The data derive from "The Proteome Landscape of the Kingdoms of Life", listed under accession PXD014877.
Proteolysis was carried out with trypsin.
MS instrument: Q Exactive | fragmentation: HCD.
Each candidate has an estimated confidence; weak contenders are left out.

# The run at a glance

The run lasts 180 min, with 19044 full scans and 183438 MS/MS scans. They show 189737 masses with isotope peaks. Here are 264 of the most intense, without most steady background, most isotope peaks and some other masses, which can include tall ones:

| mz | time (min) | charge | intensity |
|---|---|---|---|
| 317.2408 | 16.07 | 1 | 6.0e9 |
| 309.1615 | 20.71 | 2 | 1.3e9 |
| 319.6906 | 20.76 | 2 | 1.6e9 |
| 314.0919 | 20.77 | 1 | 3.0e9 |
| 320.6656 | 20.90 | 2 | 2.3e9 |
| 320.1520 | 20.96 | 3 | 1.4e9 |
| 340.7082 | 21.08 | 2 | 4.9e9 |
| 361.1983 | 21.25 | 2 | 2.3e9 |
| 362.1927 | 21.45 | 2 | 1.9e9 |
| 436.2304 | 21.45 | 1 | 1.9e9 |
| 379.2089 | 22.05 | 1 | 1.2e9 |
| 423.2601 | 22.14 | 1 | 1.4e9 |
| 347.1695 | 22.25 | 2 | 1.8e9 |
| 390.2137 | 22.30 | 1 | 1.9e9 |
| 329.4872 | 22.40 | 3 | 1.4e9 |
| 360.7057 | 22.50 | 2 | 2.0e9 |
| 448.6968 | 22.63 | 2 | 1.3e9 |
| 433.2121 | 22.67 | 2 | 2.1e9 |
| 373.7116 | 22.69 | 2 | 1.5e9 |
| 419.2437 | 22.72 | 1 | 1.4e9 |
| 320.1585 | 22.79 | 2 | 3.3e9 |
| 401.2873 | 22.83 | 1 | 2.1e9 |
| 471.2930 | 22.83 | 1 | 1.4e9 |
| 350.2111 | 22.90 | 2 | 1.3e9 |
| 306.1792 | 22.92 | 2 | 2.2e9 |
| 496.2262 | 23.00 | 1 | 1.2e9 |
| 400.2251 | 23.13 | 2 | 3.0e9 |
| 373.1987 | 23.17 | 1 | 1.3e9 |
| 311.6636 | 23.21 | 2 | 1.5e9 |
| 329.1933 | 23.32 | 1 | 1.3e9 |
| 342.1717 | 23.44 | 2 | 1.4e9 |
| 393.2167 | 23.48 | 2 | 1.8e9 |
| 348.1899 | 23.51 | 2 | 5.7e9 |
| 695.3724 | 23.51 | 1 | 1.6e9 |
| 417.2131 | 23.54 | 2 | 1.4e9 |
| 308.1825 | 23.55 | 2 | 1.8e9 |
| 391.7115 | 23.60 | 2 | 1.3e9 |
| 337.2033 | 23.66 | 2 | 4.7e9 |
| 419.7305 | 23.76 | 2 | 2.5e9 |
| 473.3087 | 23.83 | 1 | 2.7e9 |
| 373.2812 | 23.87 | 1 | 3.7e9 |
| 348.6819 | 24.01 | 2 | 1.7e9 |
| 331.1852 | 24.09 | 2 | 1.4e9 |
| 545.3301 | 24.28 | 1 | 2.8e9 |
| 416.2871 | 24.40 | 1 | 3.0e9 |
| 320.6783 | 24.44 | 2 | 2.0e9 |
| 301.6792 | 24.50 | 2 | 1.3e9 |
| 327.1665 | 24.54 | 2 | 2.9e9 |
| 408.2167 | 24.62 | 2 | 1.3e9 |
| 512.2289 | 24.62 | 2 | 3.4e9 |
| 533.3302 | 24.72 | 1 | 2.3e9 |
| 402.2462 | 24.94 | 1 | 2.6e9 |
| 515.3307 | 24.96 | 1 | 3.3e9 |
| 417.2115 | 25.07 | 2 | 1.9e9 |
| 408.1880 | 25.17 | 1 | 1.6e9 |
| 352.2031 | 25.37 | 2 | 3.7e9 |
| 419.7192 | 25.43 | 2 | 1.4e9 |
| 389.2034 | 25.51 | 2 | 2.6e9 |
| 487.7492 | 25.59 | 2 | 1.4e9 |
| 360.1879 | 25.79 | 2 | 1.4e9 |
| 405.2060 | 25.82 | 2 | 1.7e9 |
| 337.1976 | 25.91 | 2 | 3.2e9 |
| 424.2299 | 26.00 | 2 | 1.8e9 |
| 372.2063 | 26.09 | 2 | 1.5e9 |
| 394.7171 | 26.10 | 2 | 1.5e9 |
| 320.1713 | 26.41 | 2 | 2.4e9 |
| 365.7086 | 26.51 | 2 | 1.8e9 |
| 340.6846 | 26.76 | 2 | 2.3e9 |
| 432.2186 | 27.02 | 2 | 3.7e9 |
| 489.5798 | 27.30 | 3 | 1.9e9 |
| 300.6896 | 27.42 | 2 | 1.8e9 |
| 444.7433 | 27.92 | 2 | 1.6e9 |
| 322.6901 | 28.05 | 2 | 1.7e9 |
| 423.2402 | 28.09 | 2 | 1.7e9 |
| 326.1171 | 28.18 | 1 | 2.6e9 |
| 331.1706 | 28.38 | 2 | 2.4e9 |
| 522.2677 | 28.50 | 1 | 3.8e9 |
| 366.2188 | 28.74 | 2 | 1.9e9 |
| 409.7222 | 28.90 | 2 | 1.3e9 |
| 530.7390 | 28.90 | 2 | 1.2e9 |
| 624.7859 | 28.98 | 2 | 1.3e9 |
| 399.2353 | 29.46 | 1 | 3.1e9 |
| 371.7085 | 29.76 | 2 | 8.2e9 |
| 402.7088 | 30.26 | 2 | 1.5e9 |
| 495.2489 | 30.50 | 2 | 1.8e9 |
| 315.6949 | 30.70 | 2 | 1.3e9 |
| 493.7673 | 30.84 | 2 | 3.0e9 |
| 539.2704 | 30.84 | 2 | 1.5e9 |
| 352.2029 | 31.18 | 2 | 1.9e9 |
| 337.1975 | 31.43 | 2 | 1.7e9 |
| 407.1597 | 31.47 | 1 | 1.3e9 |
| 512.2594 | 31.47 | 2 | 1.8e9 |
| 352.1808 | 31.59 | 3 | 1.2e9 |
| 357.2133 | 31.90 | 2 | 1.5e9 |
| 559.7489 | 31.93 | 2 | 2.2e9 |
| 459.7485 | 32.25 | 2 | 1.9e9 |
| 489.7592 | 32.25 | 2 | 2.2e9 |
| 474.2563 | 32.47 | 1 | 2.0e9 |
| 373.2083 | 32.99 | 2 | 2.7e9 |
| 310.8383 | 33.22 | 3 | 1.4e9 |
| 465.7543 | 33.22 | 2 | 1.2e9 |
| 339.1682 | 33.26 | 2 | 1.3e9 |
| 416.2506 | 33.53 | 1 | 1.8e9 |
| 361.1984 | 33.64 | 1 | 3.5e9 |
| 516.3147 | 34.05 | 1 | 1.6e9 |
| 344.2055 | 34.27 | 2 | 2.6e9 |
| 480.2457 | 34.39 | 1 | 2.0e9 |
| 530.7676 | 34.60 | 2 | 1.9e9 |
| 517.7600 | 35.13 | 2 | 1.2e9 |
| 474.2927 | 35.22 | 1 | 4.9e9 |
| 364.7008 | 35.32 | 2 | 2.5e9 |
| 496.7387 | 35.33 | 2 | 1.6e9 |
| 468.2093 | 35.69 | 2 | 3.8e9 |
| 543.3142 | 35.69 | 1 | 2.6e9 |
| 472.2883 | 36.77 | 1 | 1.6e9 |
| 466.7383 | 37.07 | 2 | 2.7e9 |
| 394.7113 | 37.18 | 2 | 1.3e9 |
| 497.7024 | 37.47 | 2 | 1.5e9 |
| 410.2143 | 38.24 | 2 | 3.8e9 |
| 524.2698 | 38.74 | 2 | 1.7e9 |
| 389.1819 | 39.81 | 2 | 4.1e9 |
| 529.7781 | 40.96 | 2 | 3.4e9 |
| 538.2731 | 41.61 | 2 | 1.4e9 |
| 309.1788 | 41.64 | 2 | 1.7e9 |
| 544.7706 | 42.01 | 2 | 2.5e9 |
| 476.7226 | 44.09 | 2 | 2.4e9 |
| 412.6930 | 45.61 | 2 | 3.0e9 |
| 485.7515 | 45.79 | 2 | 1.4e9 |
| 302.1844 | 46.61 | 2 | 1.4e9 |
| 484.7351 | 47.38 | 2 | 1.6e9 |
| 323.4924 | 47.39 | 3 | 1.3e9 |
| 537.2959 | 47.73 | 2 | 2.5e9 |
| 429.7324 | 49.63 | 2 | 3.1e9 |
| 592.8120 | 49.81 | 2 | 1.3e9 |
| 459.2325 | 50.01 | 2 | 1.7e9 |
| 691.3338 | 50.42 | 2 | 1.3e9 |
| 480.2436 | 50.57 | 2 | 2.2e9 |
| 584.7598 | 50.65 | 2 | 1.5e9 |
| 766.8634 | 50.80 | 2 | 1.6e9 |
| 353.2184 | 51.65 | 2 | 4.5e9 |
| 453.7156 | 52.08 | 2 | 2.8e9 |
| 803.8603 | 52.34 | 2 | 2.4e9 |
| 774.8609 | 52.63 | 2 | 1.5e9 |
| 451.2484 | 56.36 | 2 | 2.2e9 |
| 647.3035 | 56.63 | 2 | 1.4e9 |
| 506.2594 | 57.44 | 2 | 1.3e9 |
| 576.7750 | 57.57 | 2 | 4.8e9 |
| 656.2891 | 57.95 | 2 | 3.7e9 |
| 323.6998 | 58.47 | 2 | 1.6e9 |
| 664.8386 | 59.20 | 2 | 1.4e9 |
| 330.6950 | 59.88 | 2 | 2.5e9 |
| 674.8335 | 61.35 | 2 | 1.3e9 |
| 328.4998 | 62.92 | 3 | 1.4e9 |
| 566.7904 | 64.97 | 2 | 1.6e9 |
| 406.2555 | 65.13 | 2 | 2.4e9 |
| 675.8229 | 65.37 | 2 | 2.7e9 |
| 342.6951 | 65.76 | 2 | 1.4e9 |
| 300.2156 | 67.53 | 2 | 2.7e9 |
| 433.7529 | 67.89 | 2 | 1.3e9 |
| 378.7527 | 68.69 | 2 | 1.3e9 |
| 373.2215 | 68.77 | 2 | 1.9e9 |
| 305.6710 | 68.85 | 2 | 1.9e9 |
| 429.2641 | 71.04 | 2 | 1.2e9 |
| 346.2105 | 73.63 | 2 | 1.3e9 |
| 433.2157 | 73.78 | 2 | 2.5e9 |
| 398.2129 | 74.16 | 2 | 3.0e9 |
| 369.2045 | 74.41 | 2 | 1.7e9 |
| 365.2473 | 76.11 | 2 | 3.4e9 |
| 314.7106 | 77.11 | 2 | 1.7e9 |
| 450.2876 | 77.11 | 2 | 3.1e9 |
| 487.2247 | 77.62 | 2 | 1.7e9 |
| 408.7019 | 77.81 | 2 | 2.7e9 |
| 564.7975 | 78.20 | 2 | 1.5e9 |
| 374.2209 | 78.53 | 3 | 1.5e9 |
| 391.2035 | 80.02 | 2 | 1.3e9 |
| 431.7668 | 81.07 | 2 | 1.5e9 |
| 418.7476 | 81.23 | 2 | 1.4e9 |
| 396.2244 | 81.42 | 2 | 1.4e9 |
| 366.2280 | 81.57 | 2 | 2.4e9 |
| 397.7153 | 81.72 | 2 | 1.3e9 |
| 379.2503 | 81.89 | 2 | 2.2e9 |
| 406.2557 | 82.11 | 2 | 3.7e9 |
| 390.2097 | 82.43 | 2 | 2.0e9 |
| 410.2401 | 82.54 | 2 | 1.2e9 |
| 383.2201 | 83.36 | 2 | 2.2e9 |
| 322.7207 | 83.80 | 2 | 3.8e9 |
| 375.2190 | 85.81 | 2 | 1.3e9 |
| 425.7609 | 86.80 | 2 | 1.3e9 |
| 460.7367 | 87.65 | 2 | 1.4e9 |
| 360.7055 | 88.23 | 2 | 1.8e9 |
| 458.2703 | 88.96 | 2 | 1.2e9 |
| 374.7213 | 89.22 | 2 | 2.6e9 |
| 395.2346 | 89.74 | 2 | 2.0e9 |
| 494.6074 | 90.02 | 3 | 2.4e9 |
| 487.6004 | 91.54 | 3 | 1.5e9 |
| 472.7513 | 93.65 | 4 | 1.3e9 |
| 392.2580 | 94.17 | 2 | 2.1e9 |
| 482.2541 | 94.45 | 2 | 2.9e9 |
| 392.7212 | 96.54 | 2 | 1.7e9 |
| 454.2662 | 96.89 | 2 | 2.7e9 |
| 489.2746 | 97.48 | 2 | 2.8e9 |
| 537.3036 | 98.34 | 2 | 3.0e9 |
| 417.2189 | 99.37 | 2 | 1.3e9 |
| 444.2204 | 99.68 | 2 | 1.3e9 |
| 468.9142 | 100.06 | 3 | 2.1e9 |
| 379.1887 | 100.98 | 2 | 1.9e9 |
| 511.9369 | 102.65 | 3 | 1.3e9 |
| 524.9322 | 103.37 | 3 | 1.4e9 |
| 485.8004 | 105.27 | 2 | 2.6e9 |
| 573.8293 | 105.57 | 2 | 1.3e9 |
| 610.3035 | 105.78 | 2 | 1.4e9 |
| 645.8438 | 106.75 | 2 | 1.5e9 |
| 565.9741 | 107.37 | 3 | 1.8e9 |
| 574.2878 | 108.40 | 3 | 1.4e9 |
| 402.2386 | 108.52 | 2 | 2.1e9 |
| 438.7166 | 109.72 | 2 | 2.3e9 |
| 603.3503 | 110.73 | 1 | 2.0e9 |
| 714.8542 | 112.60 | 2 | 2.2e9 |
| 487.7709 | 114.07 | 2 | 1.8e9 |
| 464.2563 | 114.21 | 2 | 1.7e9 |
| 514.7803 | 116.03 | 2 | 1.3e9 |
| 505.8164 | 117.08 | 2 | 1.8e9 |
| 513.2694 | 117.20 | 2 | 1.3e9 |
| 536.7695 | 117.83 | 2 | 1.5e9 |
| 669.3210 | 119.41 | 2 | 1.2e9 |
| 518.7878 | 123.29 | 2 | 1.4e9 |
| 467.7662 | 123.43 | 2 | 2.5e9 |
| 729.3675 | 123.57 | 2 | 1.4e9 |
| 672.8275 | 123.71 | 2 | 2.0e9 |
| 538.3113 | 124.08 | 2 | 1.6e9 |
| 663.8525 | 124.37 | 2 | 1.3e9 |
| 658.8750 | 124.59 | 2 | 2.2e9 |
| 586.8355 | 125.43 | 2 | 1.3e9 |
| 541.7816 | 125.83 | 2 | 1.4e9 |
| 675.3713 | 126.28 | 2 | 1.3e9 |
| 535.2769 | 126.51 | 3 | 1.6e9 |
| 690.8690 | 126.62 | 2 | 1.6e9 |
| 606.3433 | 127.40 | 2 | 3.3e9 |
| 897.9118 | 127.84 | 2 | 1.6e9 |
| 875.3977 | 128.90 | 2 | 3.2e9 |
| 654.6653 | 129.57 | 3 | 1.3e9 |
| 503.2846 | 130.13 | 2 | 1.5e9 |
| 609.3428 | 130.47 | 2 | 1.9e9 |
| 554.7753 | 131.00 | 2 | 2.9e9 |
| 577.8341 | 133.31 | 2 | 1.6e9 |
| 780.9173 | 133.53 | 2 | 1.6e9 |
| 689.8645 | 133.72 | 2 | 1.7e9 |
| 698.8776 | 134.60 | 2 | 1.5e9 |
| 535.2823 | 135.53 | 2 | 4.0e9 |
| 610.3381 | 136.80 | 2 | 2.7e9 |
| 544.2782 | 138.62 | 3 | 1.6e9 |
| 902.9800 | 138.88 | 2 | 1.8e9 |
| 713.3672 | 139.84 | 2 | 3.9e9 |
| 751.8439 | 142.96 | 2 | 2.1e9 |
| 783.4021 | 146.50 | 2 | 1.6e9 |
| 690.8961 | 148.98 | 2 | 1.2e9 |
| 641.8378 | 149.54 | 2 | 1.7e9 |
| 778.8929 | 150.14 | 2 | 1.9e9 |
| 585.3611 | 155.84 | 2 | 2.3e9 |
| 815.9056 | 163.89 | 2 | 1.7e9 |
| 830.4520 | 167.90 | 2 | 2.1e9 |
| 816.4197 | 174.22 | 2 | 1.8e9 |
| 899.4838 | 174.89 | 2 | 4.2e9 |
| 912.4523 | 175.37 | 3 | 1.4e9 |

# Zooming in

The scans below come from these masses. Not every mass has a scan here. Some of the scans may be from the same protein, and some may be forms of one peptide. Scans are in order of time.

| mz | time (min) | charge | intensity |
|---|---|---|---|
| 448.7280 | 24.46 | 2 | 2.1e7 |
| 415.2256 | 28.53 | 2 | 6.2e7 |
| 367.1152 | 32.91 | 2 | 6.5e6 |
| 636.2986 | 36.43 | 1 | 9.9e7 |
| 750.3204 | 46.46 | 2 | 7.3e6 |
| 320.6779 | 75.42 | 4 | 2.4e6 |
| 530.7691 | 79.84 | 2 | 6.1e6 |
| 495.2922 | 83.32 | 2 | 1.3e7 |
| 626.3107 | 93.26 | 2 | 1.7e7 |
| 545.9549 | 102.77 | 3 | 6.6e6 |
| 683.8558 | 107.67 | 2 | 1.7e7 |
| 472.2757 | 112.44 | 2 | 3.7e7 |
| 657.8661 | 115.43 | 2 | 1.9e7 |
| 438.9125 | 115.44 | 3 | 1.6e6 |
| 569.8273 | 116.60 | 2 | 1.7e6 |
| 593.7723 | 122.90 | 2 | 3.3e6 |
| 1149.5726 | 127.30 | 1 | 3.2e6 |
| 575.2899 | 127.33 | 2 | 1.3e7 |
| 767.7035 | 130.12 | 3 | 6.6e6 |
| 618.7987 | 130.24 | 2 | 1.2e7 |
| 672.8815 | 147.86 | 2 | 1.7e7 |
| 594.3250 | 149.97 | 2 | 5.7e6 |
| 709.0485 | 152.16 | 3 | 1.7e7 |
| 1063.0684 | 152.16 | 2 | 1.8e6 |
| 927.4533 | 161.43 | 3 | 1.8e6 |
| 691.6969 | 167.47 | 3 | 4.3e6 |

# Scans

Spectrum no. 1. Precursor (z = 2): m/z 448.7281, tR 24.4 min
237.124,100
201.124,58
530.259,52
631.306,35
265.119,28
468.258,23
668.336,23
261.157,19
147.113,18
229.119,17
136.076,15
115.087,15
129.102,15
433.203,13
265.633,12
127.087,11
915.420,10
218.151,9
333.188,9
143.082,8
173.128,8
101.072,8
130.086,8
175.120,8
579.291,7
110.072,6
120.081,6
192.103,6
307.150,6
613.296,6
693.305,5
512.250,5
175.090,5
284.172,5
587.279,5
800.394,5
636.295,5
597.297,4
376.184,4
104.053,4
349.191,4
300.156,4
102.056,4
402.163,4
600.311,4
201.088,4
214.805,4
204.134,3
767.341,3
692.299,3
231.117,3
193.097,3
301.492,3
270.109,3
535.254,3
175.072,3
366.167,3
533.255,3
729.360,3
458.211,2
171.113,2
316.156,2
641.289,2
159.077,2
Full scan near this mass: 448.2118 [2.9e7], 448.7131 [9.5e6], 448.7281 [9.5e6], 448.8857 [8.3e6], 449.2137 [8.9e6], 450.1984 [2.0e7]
Fragment annotation:
  201.12 a2
  468.26 y4
  668.34 y6
  147.11 y1
  229.12 b2
  129.10 y1-H2O
  130.09 y1-NH3
  579.29 y5-H2O
  110.07 imm H
  284.17 y2
  597.30 y5
  300.16 b3
  102.06 imm E
Suggested sequence: DLAEPSHK (prob. 99%)

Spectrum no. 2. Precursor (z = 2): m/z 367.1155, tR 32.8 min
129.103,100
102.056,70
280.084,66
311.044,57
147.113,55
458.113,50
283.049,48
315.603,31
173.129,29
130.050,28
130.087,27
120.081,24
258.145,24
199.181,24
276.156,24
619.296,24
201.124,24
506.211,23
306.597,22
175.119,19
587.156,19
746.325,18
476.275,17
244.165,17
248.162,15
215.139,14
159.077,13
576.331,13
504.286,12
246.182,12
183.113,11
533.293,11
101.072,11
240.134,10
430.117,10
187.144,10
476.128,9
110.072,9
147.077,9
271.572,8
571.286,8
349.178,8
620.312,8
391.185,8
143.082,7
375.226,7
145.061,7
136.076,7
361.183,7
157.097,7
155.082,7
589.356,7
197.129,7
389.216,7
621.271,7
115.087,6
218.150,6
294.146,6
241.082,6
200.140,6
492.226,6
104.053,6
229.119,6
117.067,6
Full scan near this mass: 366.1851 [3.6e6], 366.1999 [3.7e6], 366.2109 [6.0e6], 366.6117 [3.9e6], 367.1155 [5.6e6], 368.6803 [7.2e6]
Fragment annotation: none
Suggested sequence: no reliable match

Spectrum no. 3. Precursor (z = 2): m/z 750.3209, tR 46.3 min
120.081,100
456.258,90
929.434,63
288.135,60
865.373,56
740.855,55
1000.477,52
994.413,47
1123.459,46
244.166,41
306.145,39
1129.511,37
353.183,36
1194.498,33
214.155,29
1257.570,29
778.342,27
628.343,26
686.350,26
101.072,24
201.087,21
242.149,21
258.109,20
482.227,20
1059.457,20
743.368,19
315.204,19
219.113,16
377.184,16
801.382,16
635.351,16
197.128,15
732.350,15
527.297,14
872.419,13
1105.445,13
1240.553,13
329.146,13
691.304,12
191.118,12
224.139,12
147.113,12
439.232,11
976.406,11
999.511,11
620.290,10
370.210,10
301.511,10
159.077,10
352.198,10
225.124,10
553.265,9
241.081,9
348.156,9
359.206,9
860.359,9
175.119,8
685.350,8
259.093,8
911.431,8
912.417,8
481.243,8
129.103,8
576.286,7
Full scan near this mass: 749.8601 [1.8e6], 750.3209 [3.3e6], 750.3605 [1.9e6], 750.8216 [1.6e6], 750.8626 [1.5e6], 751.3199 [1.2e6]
Fragment annotation:
  120.08 imm F
  288.14 b3-H2O
  865.37 y8
  994.41 y9
  1123.46 y10
  244.17 y2
  306.15 b3
  1194.50 y11
  778.34 y7
  1059.46 y10-CH4SO
  315.20 y3
  377.18 b4
  1105.45 y10-H2O
  691.30 y6
  147.11 y1
  976.41 y9-H2O
  159.08 b2
  348.16 internal-FAE
  129.10 y1-H2O
  576.29 y5
Suggested sequence: ASFAEESSDM[+15.9949]NAPK (prob. 99%)

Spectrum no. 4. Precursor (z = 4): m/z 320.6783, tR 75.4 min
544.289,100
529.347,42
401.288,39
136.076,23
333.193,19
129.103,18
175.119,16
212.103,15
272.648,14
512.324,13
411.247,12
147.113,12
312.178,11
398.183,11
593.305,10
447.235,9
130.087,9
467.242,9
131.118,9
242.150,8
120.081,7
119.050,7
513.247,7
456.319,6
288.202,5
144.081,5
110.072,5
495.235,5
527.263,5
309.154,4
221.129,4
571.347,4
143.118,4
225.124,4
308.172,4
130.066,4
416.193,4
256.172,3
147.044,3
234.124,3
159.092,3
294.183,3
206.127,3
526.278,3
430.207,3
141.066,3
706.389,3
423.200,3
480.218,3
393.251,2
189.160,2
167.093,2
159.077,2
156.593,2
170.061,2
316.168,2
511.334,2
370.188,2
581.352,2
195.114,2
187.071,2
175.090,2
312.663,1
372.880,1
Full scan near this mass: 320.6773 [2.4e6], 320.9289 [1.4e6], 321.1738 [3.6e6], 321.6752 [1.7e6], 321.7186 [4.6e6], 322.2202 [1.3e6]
Fragment annotation:
  544.29 b9-H2O^2
  136.08 imm Y
  175.12 y1
  411.25 y3
  312.18 y2
  110.07 imm H
  206.13 y3^2
  423.20 internal-LH[+57.0215]D
  480.22 internal-H[+57.0215]DLG
  156.59 y2^2
  581.35 y5
  372.88 y9^3
Suggested sequence: YLH[+57.0215]DLGIVHR (prob. 30%) / [+57.0215]-YLHDLGIVHR (prob. 10%) / something unlisted (prob. 60%)
Localization is not certain.

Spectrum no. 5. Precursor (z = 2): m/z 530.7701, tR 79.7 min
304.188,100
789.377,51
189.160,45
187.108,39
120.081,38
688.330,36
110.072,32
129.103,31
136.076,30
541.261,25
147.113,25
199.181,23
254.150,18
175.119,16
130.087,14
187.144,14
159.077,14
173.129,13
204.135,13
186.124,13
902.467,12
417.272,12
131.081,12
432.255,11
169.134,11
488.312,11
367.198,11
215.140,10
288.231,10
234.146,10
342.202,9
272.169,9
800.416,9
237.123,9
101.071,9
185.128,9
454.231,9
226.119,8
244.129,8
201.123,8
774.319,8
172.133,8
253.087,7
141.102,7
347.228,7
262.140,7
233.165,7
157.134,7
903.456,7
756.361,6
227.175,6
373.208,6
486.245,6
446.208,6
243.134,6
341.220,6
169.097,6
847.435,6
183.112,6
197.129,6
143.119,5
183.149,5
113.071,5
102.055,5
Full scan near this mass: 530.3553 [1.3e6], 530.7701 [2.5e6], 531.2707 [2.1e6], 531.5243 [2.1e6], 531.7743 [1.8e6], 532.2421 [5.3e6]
Fragment annotation:
  789.38 y7
  187.11 y2-NH3
  120.08 imm F
  688.33 y6
  129.10 y1-H2O
  136.08 imm Y
  541.26 y5
  147.11 y1
  254.15 b3-H2O
  130.09 y1-NH3
  159.08 b2
  204.14 y2
  186.12 y2-H2O
  902.47 y8
  131.08 a2
  367.20 y3
  454.23 y4
  373.21 b4
  486.25 y9-H2O^2
Suggested sequence: ASLTFSSYGK (prob. 99%)

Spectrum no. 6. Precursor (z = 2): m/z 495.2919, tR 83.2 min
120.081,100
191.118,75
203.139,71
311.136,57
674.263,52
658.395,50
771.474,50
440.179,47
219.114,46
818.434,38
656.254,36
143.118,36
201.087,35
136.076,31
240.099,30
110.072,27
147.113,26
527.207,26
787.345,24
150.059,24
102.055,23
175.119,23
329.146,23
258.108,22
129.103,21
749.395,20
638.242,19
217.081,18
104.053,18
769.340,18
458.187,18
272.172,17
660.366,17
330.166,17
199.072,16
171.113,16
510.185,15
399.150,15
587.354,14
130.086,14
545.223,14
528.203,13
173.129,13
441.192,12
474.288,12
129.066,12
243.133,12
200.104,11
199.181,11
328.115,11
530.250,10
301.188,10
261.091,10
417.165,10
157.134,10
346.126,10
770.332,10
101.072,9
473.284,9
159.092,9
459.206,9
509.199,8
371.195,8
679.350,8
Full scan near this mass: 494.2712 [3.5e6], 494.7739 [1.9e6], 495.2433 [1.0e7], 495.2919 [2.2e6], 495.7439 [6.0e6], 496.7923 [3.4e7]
Fragment annotation: none
Suggested sequence: no reliable match

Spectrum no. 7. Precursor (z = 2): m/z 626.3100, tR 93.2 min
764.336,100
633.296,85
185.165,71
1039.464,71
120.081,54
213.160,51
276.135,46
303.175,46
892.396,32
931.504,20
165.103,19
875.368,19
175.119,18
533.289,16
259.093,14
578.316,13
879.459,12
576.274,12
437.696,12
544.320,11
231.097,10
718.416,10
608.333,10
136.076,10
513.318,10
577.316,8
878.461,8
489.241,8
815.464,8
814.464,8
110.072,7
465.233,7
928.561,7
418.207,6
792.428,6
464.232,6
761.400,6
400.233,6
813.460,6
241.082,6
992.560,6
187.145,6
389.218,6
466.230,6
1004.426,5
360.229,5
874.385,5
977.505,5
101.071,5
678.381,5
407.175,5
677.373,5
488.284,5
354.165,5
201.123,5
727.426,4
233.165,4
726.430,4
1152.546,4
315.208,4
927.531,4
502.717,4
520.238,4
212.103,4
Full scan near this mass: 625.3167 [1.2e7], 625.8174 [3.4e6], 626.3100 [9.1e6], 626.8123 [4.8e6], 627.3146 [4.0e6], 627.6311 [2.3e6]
Fragment annotation:
  764.34 y8
  633.30 y7
  185.17 a2
  1039.46 y10
  120.08 imm F
  213.16 b2
  276.14 internal-FQ
  303.18 y3
  892.40 y9
  875.37 y9-NH3
  175.12 y1
  576.27 y6
  437.70 y9-H2O^2
  489.24 y5
  418.21 y4
  389.22 internal-IFQ
  360.23 b3
  874.39 y9-H2O
  101.07 imm Q
  407.18 internal-FQM
  488.28 b4
  1152.55 y11
  520.24 y10^2
Suggested sequence: VIFQMGSADAGR (prob. 99%)

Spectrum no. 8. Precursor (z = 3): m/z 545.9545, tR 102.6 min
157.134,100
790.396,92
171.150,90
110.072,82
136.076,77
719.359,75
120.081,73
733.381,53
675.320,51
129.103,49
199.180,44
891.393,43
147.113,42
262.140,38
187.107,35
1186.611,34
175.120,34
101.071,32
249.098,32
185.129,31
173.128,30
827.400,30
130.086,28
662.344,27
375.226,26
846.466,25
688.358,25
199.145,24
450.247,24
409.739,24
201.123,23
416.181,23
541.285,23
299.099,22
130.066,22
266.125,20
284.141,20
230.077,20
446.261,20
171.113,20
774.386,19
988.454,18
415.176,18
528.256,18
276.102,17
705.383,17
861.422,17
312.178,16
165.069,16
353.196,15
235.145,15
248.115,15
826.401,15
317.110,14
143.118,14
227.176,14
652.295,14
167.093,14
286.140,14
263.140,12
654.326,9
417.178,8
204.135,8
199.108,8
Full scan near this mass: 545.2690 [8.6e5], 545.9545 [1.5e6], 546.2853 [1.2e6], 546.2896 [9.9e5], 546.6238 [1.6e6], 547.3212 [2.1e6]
Fragment annotation:
  157.13 a2
  790.40 y8
  110.07 imm H
  719.36 y7
  733.38 b6
  129.10 y1-H2O
  147.11 y1
  262.14 y2
  1186.61 y11
  101.07 imm Q
  185.13 b2
  130.09 y1-NH3
  375.23 y3
  846.47 b7
  450.25 b4
  446.26 y4
  705.38 a6
Suggested sequence: ALQHPWIAGDTALDK (prob. 99%)

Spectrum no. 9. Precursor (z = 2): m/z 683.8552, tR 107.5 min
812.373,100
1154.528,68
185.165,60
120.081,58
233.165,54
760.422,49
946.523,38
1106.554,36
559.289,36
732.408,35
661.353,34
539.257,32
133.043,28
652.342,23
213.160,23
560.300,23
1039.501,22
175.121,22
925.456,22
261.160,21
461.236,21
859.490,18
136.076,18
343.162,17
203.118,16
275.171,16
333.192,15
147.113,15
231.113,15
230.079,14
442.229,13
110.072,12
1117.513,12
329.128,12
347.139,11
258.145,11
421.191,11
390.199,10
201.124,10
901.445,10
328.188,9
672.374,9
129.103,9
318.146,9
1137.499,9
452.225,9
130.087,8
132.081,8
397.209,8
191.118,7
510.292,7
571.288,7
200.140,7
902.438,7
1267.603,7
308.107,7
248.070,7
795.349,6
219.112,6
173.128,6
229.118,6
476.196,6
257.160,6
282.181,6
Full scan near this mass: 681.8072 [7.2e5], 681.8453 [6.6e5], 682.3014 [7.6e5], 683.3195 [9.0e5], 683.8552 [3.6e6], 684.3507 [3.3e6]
Fragment annotation:
  120.08 imm F
  233.17 a2
  760.42 y7
  946.52 y9
  1106.55 y10
  661.35 y6
  133.04 imm C(cam)
  560.30 y5
  261.16 b2
  461.24 y4
  859.49 y8
  275.17 y2
  147.11 y1
  329.13 internal-C[+57.0215]SV-H2O
  347.14 internal-C[+57.0215]SV
  258.15 y2-NH3
  421.19 b3
  390.20 y3
  129.10 y1-H2O
  130.09 y1-NH3
  257.16 y2-H2O
Suggested sequence: LFC[+57.0215]SVVTVADQK (prob. 99%)
Likely co-fragmented peptide: VLDNIC[+57.0215]LSYNR (2+, m/z 683.84): y1 175.12, b2 213.16, b3 328.19, b4 442.23, y3 452.23, y4 539.26, y5 652.34, y6 812.37, y7 925.46, y8 1039.50, y9 1154.53

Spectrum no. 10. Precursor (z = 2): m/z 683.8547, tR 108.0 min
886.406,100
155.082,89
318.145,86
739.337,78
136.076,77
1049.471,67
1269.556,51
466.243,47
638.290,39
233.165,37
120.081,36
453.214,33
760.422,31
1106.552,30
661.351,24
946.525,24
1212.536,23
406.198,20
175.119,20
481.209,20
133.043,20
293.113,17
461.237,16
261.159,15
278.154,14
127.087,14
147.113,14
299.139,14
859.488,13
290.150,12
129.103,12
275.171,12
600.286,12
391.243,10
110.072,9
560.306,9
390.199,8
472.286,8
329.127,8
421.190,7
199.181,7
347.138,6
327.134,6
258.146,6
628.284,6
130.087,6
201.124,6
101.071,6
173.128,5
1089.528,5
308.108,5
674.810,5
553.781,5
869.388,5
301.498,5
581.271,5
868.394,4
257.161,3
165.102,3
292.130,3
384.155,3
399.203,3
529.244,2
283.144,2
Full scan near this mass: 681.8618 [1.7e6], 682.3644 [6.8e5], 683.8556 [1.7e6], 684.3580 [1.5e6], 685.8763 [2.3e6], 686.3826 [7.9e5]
The same precursor as scan 9. Recurring here: that scan's y3, y4, y5, y6, y7, y8, y9 and y10.
Fragment annotation:
  233.17 a2
  120.08 imm F
  760.42 y7
  1106.55 y10
  661.35 y6
  946.53 y9
  133.04 imm C(cam)
  461.24 y4
  261.16 b2
  147.11 y1
  859.49 y8
  129.10 y1-H2O
  275.17 y2
  560.31 y5
  390.20 y3
  329.13 internal-C[+57.0215]SV-H2O
  421.19 b3
  347.14 internal-C[+57.0215]SV
  258.15 y2-NH3
  130.09 y1-NH3
  101.07 imm Q
  1089.53 y10-NH3
  553.78 y10^2
  257.16 y2-H2O
Suggested sequence: LFC[+57.0215]SVVTVADQK (prob. 99%)

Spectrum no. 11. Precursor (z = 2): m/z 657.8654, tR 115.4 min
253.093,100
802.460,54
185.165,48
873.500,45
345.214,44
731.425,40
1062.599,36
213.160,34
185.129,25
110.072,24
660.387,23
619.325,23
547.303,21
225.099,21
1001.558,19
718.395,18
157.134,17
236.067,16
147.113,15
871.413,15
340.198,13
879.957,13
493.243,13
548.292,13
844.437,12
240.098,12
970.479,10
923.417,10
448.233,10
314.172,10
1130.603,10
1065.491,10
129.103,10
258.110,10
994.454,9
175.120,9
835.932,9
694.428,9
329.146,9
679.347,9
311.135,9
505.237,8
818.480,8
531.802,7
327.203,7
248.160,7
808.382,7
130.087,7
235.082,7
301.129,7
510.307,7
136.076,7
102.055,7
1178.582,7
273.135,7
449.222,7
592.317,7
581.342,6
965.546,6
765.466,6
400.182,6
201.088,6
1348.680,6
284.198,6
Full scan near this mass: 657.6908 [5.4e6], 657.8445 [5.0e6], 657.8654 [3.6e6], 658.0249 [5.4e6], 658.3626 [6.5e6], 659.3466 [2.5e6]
Fragment annotation:
  802.46 y7
  873.50 y8
  731.43 y6
  185.13 b2
  660.39 y5
  547.30 y4
  1001.56 y9
  157.13 a2
  448.23 y3
  314.17 b3
  1130.60 y10
  175.12 y1
  329.15 internal-AEQ
  311.14 internal-AEQ-H2O
  327.20 internal-AAAI
  102.06 imm E
  592.32 y11-H2O^2
  400.18 internal-AEQA
  284.20 internal-AIV
Suggested sequence: LAEQAAAIVC[+57.0215]LR (prob. 99%)

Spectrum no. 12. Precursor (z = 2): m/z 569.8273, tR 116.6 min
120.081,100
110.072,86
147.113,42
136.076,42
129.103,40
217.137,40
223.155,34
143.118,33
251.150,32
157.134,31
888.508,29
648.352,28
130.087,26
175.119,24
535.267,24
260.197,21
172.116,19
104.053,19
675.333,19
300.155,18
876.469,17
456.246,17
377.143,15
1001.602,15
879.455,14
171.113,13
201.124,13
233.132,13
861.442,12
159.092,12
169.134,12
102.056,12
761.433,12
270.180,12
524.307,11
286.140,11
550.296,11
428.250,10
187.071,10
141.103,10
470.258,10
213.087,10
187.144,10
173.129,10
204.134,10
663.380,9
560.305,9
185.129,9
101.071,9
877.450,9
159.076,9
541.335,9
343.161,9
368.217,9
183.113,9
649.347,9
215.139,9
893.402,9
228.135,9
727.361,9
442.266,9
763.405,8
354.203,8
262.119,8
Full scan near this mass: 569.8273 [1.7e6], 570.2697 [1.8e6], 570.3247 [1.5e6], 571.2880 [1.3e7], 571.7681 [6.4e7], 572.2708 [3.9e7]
Fragment annotation:
  110.07 imm H
  147.11 y1
  129.10 y1-H2O
  223.16 a2
  251.15 b2
  888.51 y8
  130.09 y1-NH3
  260.20 y2
  300.16 internal-LDA
  1001.60 y9
  879.46 b8
  861.44 b8-H2O
  102.06 imm E
  550.30 b5
  663.38 b6
Suggested sequence: HLDALLSEIK (prob. 99%)

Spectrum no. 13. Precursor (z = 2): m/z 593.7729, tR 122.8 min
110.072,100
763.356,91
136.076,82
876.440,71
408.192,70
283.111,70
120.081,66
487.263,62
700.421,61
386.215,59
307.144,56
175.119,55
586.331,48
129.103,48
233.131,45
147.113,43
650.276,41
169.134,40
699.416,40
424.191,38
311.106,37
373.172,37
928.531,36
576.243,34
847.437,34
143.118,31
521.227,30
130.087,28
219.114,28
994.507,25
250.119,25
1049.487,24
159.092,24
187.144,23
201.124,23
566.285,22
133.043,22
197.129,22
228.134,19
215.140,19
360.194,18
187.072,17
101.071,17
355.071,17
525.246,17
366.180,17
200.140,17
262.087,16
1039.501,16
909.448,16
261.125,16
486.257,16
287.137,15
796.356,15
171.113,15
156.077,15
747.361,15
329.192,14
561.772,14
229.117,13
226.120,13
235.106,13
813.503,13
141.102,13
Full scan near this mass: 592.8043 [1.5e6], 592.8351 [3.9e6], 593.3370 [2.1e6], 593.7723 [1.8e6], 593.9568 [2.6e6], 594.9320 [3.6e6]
Fragment annotation:
  763.36 y5
  136.08 imm Y
  876.44 y6
  283.11 a2
  175.12 y1
  650.28 y4
  424.19 b3
  311.11 b2
  373.17 y5-H2O^2
  521.23 y3
  159.09 imm W
  133.04 imm C(cam)
  360.19 b3-CH4SO
  1039.50 y7
  561.77 precursor-CH4SO^2
Suggested sequence: M[+15.9949]YLLEWC[+57.0215]R (prob. 99%)

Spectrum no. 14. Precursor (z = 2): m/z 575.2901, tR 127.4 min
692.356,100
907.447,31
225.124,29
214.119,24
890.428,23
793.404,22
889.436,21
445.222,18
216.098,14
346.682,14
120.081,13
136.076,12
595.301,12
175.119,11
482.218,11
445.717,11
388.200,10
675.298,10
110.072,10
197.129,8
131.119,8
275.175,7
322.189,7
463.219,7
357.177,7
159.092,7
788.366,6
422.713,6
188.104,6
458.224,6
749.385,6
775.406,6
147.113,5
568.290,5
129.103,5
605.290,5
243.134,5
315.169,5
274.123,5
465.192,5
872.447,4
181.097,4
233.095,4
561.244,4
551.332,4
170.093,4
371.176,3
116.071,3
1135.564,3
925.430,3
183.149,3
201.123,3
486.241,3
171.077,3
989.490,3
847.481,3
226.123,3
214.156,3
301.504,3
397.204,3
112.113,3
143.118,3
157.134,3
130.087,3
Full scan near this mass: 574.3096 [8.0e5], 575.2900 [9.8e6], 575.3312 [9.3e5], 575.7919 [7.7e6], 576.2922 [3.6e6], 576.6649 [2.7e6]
Fragment annotation:
  692.36 y5
  907.45 y7
  225.12 b2-H2O
  214.12 internal-VN
  890.43 y7-NH3
  793.40 y6
  889.44 y7-H2O
  445.22 y7-H2O^2
  216.10 internal-NT
  346.68 y5^2
  120.08 imm F
  595.30 y4
  175.12 y1
  482.22 y3
  445.72 y7-NH3^2
  388.20 y6-H2O^2
  322.19 y2
  357.18 b3
  188.10 internal-NT-CO
  458.22 b4
  243.13 b2
  315.17 internal-VNT
  274.12 internal-LC[+57.0215]
  465.19 y3-NH3
  371.18 internal-PLC[+57.0215]
  116.07 a1
  989.49 y8-NH3
  397.20 y6^2
Suggested sequence: [+42.0106]-TVNTPLC[+57.0215]FR (prob. 99%)

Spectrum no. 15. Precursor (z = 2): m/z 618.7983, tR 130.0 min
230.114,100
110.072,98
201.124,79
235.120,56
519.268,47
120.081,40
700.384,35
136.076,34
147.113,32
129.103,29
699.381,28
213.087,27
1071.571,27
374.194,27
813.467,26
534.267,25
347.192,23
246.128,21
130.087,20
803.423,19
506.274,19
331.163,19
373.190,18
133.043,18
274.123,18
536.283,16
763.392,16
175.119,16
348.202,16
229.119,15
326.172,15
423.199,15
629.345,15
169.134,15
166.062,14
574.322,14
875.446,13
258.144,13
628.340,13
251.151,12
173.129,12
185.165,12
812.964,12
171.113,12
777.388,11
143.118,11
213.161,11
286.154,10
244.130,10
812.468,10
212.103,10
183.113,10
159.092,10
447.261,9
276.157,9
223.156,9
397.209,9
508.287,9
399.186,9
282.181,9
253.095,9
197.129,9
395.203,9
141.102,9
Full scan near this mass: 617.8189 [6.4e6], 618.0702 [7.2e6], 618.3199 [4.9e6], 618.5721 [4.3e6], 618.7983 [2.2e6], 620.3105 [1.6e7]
Fragment annotation: none
Suggested sequence: not identified

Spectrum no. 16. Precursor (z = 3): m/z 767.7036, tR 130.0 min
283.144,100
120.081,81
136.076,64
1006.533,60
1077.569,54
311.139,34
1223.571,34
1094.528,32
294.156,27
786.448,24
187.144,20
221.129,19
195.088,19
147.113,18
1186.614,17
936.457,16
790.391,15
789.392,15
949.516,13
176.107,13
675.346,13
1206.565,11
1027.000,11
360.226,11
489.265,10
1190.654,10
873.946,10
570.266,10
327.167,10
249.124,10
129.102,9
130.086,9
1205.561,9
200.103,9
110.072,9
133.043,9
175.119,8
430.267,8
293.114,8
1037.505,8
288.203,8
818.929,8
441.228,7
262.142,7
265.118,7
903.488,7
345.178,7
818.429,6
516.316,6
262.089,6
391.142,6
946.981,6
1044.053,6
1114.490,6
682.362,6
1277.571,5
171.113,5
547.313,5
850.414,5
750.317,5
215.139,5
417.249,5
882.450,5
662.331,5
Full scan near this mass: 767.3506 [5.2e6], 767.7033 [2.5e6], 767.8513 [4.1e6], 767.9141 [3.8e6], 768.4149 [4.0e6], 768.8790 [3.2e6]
Compared with scan 8, this peptide measures about 665.25 Da heavier. Shared peaks include that scan's y1, y2, y8 and y11.
Fragment annotation:
  120.08 imm F
  221.13 a2
  147.11 y1
  1186.61 y11
  790.39 y8
  1027.00 y18^2
  873.95 y16-NH3^2
  249.12 b2
  129.10 y1-H2O
  130.09 y1-NH3
  110.07 imm H
  133.04 imm C(cam)
  818.93 y15^2 isotope
  262.14 y2
  903.49 y9
  818.43 y15^2
  391.14 b3-H2O
  946.98 y17^2
  547.31 y5
  882.45 y16^2
  662.33 y6
Suggested sequence: FTC[+57.0215]EQALQHPWIAGDTALDK (prob. 99%)
Likely co-fragmented peptide: LGSSLAGYGNVVELR (2+, m/z 767.92): b2 171.11, y1 175.12, y2 288.20, b4 345.18, y3 417.25, y4 516.32, y7 786.45, y8 949.52, y9 1006.53, y10 1077.57, y11 1190.65

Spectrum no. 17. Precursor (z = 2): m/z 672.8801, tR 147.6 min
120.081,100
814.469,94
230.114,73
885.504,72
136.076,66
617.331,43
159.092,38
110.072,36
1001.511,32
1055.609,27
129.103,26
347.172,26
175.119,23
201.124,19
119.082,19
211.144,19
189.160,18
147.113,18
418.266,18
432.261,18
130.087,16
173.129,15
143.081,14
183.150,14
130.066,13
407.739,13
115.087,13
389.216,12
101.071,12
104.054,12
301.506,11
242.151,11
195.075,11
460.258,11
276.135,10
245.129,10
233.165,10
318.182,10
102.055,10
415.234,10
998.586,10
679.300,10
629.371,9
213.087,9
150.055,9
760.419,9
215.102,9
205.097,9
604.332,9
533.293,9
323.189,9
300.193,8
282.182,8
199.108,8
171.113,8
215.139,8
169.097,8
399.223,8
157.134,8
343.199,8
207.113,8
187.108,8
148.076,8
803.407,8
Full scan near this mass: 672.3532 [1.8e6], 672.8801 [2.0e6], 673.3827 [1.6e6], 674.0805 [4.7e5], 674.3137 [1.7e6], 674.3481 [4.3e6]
Fragment annotation:
  120.08 imm F
  814.47 y8
  885.50 y9
  1055.61 y11
  129.10 y1-H2O
  347.17 b4
  147.11 y1
  418.27 y4
  432.26 a5
  130.09 y1-NH3
  143.08 b2
  407.74 y8^2
  115.09 a2
  389.22 internal-AFGI
  242.15 internal-GIA
  460.26 b5
  276.14 internal-AFG
  318.18 internal-FGI
  998.59 y10
  604.33 y6
  533.29 y5
  282.18 internal-IAP
  399.22 y8-NH3^2
Suggested sequence: AAFGIAPLADGTLK (prob. 99%)

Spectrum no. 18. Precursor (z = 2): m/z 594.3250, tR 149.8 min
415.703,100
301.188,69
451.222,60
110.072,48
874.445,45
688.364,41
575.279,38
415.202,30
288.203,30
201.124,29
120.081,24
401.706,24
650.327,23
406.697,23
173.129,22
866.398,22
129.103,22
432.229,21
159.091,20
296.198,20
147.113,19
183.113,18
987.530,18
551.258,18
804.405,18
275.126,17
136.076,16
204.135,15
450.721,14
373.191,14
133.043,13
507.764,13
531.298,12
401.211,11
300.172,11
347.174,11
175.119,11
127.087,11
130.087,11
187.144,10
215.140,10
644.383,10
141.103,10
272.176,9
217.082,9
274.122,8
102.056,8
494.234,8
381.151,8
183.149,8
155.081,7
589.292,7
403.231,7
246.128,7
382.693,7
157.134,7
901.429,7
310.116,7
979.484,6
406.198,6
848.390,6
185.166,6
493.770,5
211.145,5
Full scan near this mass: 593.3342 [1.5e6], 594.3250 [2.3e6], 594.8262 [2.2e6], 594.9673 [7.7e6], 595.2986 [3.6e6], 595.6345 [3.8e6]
Fragment annotation:
  874.45 y7
  688.36 y6
  575.28 y5
  288.20 y2
  201.12 b2
  173.13 a2
  159.09 imm W
  296.20 b3-H2O
  183.11 b2-H2O
  987.53 y8
  175.12 y1
  403.23 y3
Suggested sequence: VTLWLGDDLR (prob. 99%)

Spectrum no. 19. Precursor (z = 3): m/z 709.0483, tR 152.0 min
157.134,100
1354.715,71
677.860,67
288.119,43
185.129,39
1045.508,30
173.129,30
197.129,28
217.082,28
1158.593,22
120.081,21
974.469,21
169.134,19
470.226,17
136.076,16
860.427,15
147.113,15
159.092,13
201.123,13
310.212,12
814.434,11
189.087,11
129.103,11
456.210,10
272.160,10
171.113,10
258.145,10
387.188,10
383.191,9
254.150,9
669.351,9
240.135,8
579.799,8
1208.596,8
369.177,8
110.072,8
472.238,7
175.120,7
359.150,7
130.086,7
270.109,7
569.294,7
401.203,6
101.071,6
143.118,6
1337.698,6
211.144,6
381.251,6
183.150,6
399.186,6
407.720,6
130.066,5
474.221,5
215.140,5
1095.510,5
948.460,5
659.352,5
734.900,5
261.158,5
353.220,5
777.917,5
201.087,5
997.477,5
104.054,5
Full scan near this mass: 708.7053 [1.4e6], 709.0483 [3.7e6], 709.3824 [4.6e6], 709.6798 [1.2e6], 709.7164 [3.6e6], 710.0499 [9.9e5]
Fragment annotation:
  157.13 a2
  1354.72 y13
  677.86 y13^2
  288.12 internal-SEA
  185.13 b2
  1045.51 y10
  173.13 internal-IS-CO
  197.13 internal-PV
  217.08 internal-SE
  1158.59 y11
  120.08 imm F
  974.47 y9
  169.13 internal-PV-CO
  860.43 y8
  147.11 y1
  201.12 internal-IS
  310.21 internal-IPV
  189.09 internal-SE-CO
  129.10 y1-H2O
  272.16 b3
  171.11 internal-AV
  258.15 internal-AVS
  387.19 internal-SEAV
  383.19 b4-H2O
  254.15 b3-H2O
  669.35 y13-NH3^2
  240.14 internal-AVS-H2O
  579.80 y11^2
  110.07 imm H
  472.24 b5
  130.09 y1-NH3
  270.11 internal-SEA-H2O
  401.20 b4
  143.12 internal-AV-CO
  1337.70 y13-NH3
  211.14 internal-IP
  381.25 internal-PVIA
  183.15 internal-IP-CO
  659.35 y5
  261.16 internal-FI
  777.92 y15^2
  201.09 internal-EA
Suggested sequence: AISEAVSIPVIANGGSHDFIK (prob. 99%)

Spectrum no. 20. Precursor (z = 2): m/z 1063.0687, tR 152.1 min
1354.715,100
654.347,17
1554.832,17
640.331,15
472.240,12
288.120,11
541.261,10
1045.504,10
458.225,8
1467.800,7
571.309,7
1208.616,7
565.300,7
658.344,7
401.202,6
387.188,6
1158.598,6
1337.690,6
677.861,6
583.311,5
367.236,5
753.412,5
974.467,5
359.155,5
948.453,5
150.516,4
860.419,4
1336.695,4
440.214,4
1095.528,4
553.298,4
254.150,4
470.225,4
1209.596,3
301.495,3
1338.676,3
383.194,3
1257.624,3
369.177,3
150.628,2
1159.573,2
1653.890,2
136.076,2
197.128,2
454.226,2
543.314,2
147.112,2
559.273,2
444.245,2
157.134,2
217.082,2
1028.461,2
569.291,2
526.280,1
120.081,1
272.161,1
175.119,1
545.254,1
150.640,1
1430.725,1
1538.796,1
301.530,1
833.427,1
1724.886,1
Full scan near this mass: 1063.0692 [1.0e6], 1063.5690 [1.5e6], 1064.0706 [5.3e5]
The same neutral mass as scan 19, in a different charge state and at about the same time. Recurring here: scan 19's b5, y1, y8, y9, y10, y11, y13 and y13^2.
Fragment annotation:
  1354.72 y13
  1554.83 y15
  640.33 b7-H2O
  472.24 b5
  288.12 internal-SEA
  1045.50 y10
  1467.80 y14
  571.31 b6
  658.34 b7
  401.20 b4
  387.19 internal-SEAV
  1158.60 y11
  1337.69 y13-NH3
  677.86 y13^2
  753.41 b8-H2O
  974.47 y9
  860.42 y8
  1336.70 y13-H2O
  553.30 b6-H2O
  254.15 b3-H2O
  383.19 b4-H2O
  1653.89 y16
  197.13 internal-PV
  454.23 b5-H2O
  543.31 a6
  147.11 y1
  444.25 a5
  157.13 a2
  217.08 internal-SE
  120.08 imm F
  272.16 b3
Suggested sequence: AISEAVSIPVIANGGSHDFIK (prob. 99%)

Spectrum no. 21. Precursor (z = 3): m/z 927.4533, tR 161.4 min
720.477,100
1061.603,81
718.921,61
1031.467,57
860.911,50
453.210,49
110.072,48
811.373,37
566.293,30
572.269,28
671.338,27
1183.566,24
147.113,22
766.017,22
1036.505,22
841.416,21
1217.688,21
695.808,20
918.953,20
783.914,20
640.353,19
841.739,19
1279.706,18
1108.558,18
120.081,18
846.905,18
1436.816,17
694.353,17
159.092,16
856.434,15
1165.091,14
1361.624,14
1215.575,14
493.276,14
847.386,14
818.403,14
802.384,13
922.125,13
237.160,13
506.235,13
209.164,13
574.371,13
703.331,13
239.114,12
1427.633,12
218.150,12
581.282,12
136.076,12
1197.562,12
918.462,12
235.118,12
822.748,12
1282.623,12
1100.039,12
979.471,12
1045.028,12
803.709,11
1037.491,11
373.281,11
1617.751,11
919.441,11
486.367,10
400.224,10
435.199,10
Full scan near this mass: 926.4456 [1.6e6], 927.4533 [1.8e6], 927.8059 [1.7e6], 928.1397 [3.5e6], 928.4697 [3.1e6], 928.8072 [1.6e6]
Fragment annotation: none
Suggested sequence: no reliable match
Part of the spectrum fits: DVTHIQFTSWPDHGVPEDPHLLLK (3+, m/z 927.80): y1 147.11, y3 373.28, b4 453.21, y4 486.37, b5 566.29, b6 694.35, y6 720.48, b7 841.42, y9 1061.60, b10 1215.58, y11 1217.69

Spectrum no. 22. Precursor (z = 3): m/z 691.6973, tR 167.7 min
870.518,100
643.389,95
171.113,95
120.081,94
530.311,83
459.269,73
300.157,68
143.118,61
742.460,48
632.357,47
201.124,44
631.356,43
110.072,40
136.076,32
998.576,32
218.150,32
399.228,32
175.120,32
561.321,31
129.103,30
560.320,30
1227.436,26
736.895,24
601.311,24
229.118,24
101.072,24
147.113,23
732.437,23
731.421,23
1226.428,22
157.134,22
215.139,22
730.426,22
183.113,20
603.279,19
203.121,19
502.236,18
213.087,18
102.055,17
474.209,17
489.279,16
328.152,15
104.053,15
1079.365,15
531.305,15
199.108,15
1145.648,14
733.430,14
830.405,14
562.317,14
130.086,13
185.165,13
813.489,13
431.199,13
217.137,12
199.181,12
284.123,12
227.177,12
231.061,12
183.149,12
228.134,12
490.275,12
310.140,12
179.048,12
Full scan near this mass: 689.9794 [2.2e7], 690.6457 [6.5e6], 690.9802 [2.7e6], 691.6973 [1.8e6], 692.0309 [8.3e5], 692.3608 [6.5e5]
Fragment annotation:
  201.12 a2
  129.10 y1-H2O
  736.90 b13^2
  601.31 b5
  229.12 b2
  101.07 imm Q
  147.11 y1
  102.06 a1
  104.05 imm M
  130.09 y1-NH3
Suggested sequence: EVLQMEKQMGGKLLDEPK (prob. 25%) / something unlisted (prob. 75%)

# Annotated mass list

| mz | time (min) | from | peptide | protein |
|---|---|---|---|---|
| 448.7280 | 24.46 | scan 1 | DLAEPSHK | DUS2 |
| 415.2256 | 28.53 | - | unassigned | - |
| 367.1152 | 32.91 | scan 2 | unassigned | - |
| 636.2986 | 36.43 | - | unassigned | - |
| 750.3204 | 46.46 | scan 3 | ASFAEESSDM[+15.9949]NAPK | DUS2 |
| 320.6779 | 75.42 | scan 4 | YLH[+57.0215]DLGIVHR (only a guess) | CAMK1, if the peptide is right |
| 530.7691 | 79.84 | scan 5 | ASLTFSSYGK | TWNK |
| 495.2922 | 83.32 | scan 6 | unassigned | - |
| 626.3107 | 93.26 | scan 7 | VIFQMGSADAGR | DUS2 |
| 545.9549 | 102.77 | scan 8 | ALQHPWIAGDTALDK | CAMK1 |
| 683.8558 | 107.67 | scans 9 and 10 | LFC[+57.0215]SVVTVADQK | DUS2 |
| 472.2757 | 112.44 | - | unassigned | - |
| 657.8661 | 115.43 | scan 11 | LAEQAAAIVC[+57.0215]LR | DUS2 |
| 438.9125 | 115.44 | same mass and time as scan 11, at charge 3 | LAEQAAAIVC[+57.0215]LR | DUS2 |
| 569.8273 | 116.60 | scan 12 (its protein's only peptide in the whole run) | HLDALLSEIK | STAG3 (rests on one peptide) |
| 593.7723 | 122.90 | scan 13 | M[+15.9949]YLLEWC[+57.0215]R | DUS2 |
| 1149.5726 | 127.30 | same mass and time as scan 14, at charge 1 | [+42.0106]-TVNTPLC[+57.0215]FR | DUS2 |
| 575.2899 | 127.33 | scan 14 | [+42.0106]-TVNTPLC[+57.0215]FR | DUS2 |
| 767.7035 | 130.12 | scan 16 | FTC[+57.0215]EQALQHPWIAGDTALDK | CAMK1 |
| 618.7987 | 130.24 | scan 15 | unassigned | - |
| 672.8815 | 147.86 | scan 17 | AAFGIAPLADGTLK | TWNK |
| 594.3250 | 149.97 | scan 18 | VTLWLGDDLR | TWNK |
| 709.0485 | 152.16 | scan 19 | AISEAVSIPVIANGGSHDFIK | DUS2 |
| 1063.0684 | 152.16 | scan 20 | AISEAVSIPVIANGGSHDFIK | DUS2 |
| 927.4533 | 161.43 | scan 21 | unassigned | - |
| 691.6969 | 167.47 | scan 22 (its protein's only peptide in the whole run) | EVLQMEKQMGGKLLDEPK (only a guess) | unc5cb, if the peptide is right (rests on one peptide) |

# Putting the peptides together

- Scans 1, 3, 7, 9, 10, 11, 13, 14, 19 and 20: 8 peptides of Dihydrouridine synthase 2 (DUS2, A0A8V1A9P1). These scans cover residues 2-10, 83-94, 236-256, 404-411, 430-441, 453-464, 500-507 and 509-522 of its 525 residues.
- Scans 5, 17 and 18: 3 peptides of Twinkle mtDNA helicase (TWNK, Q5ZIW1). These scans cover residues 184-197, 310-319 and 630-639 of its 669 residues.
- Scans 8 and 16: 2 peptides of Calcium/calmodulin-dependent protein kinase type 1 (CAMK1, Q14012, Homo sapiens). These scans cover residues 265-284 of its 370 residues. Scan 4 may belong here too.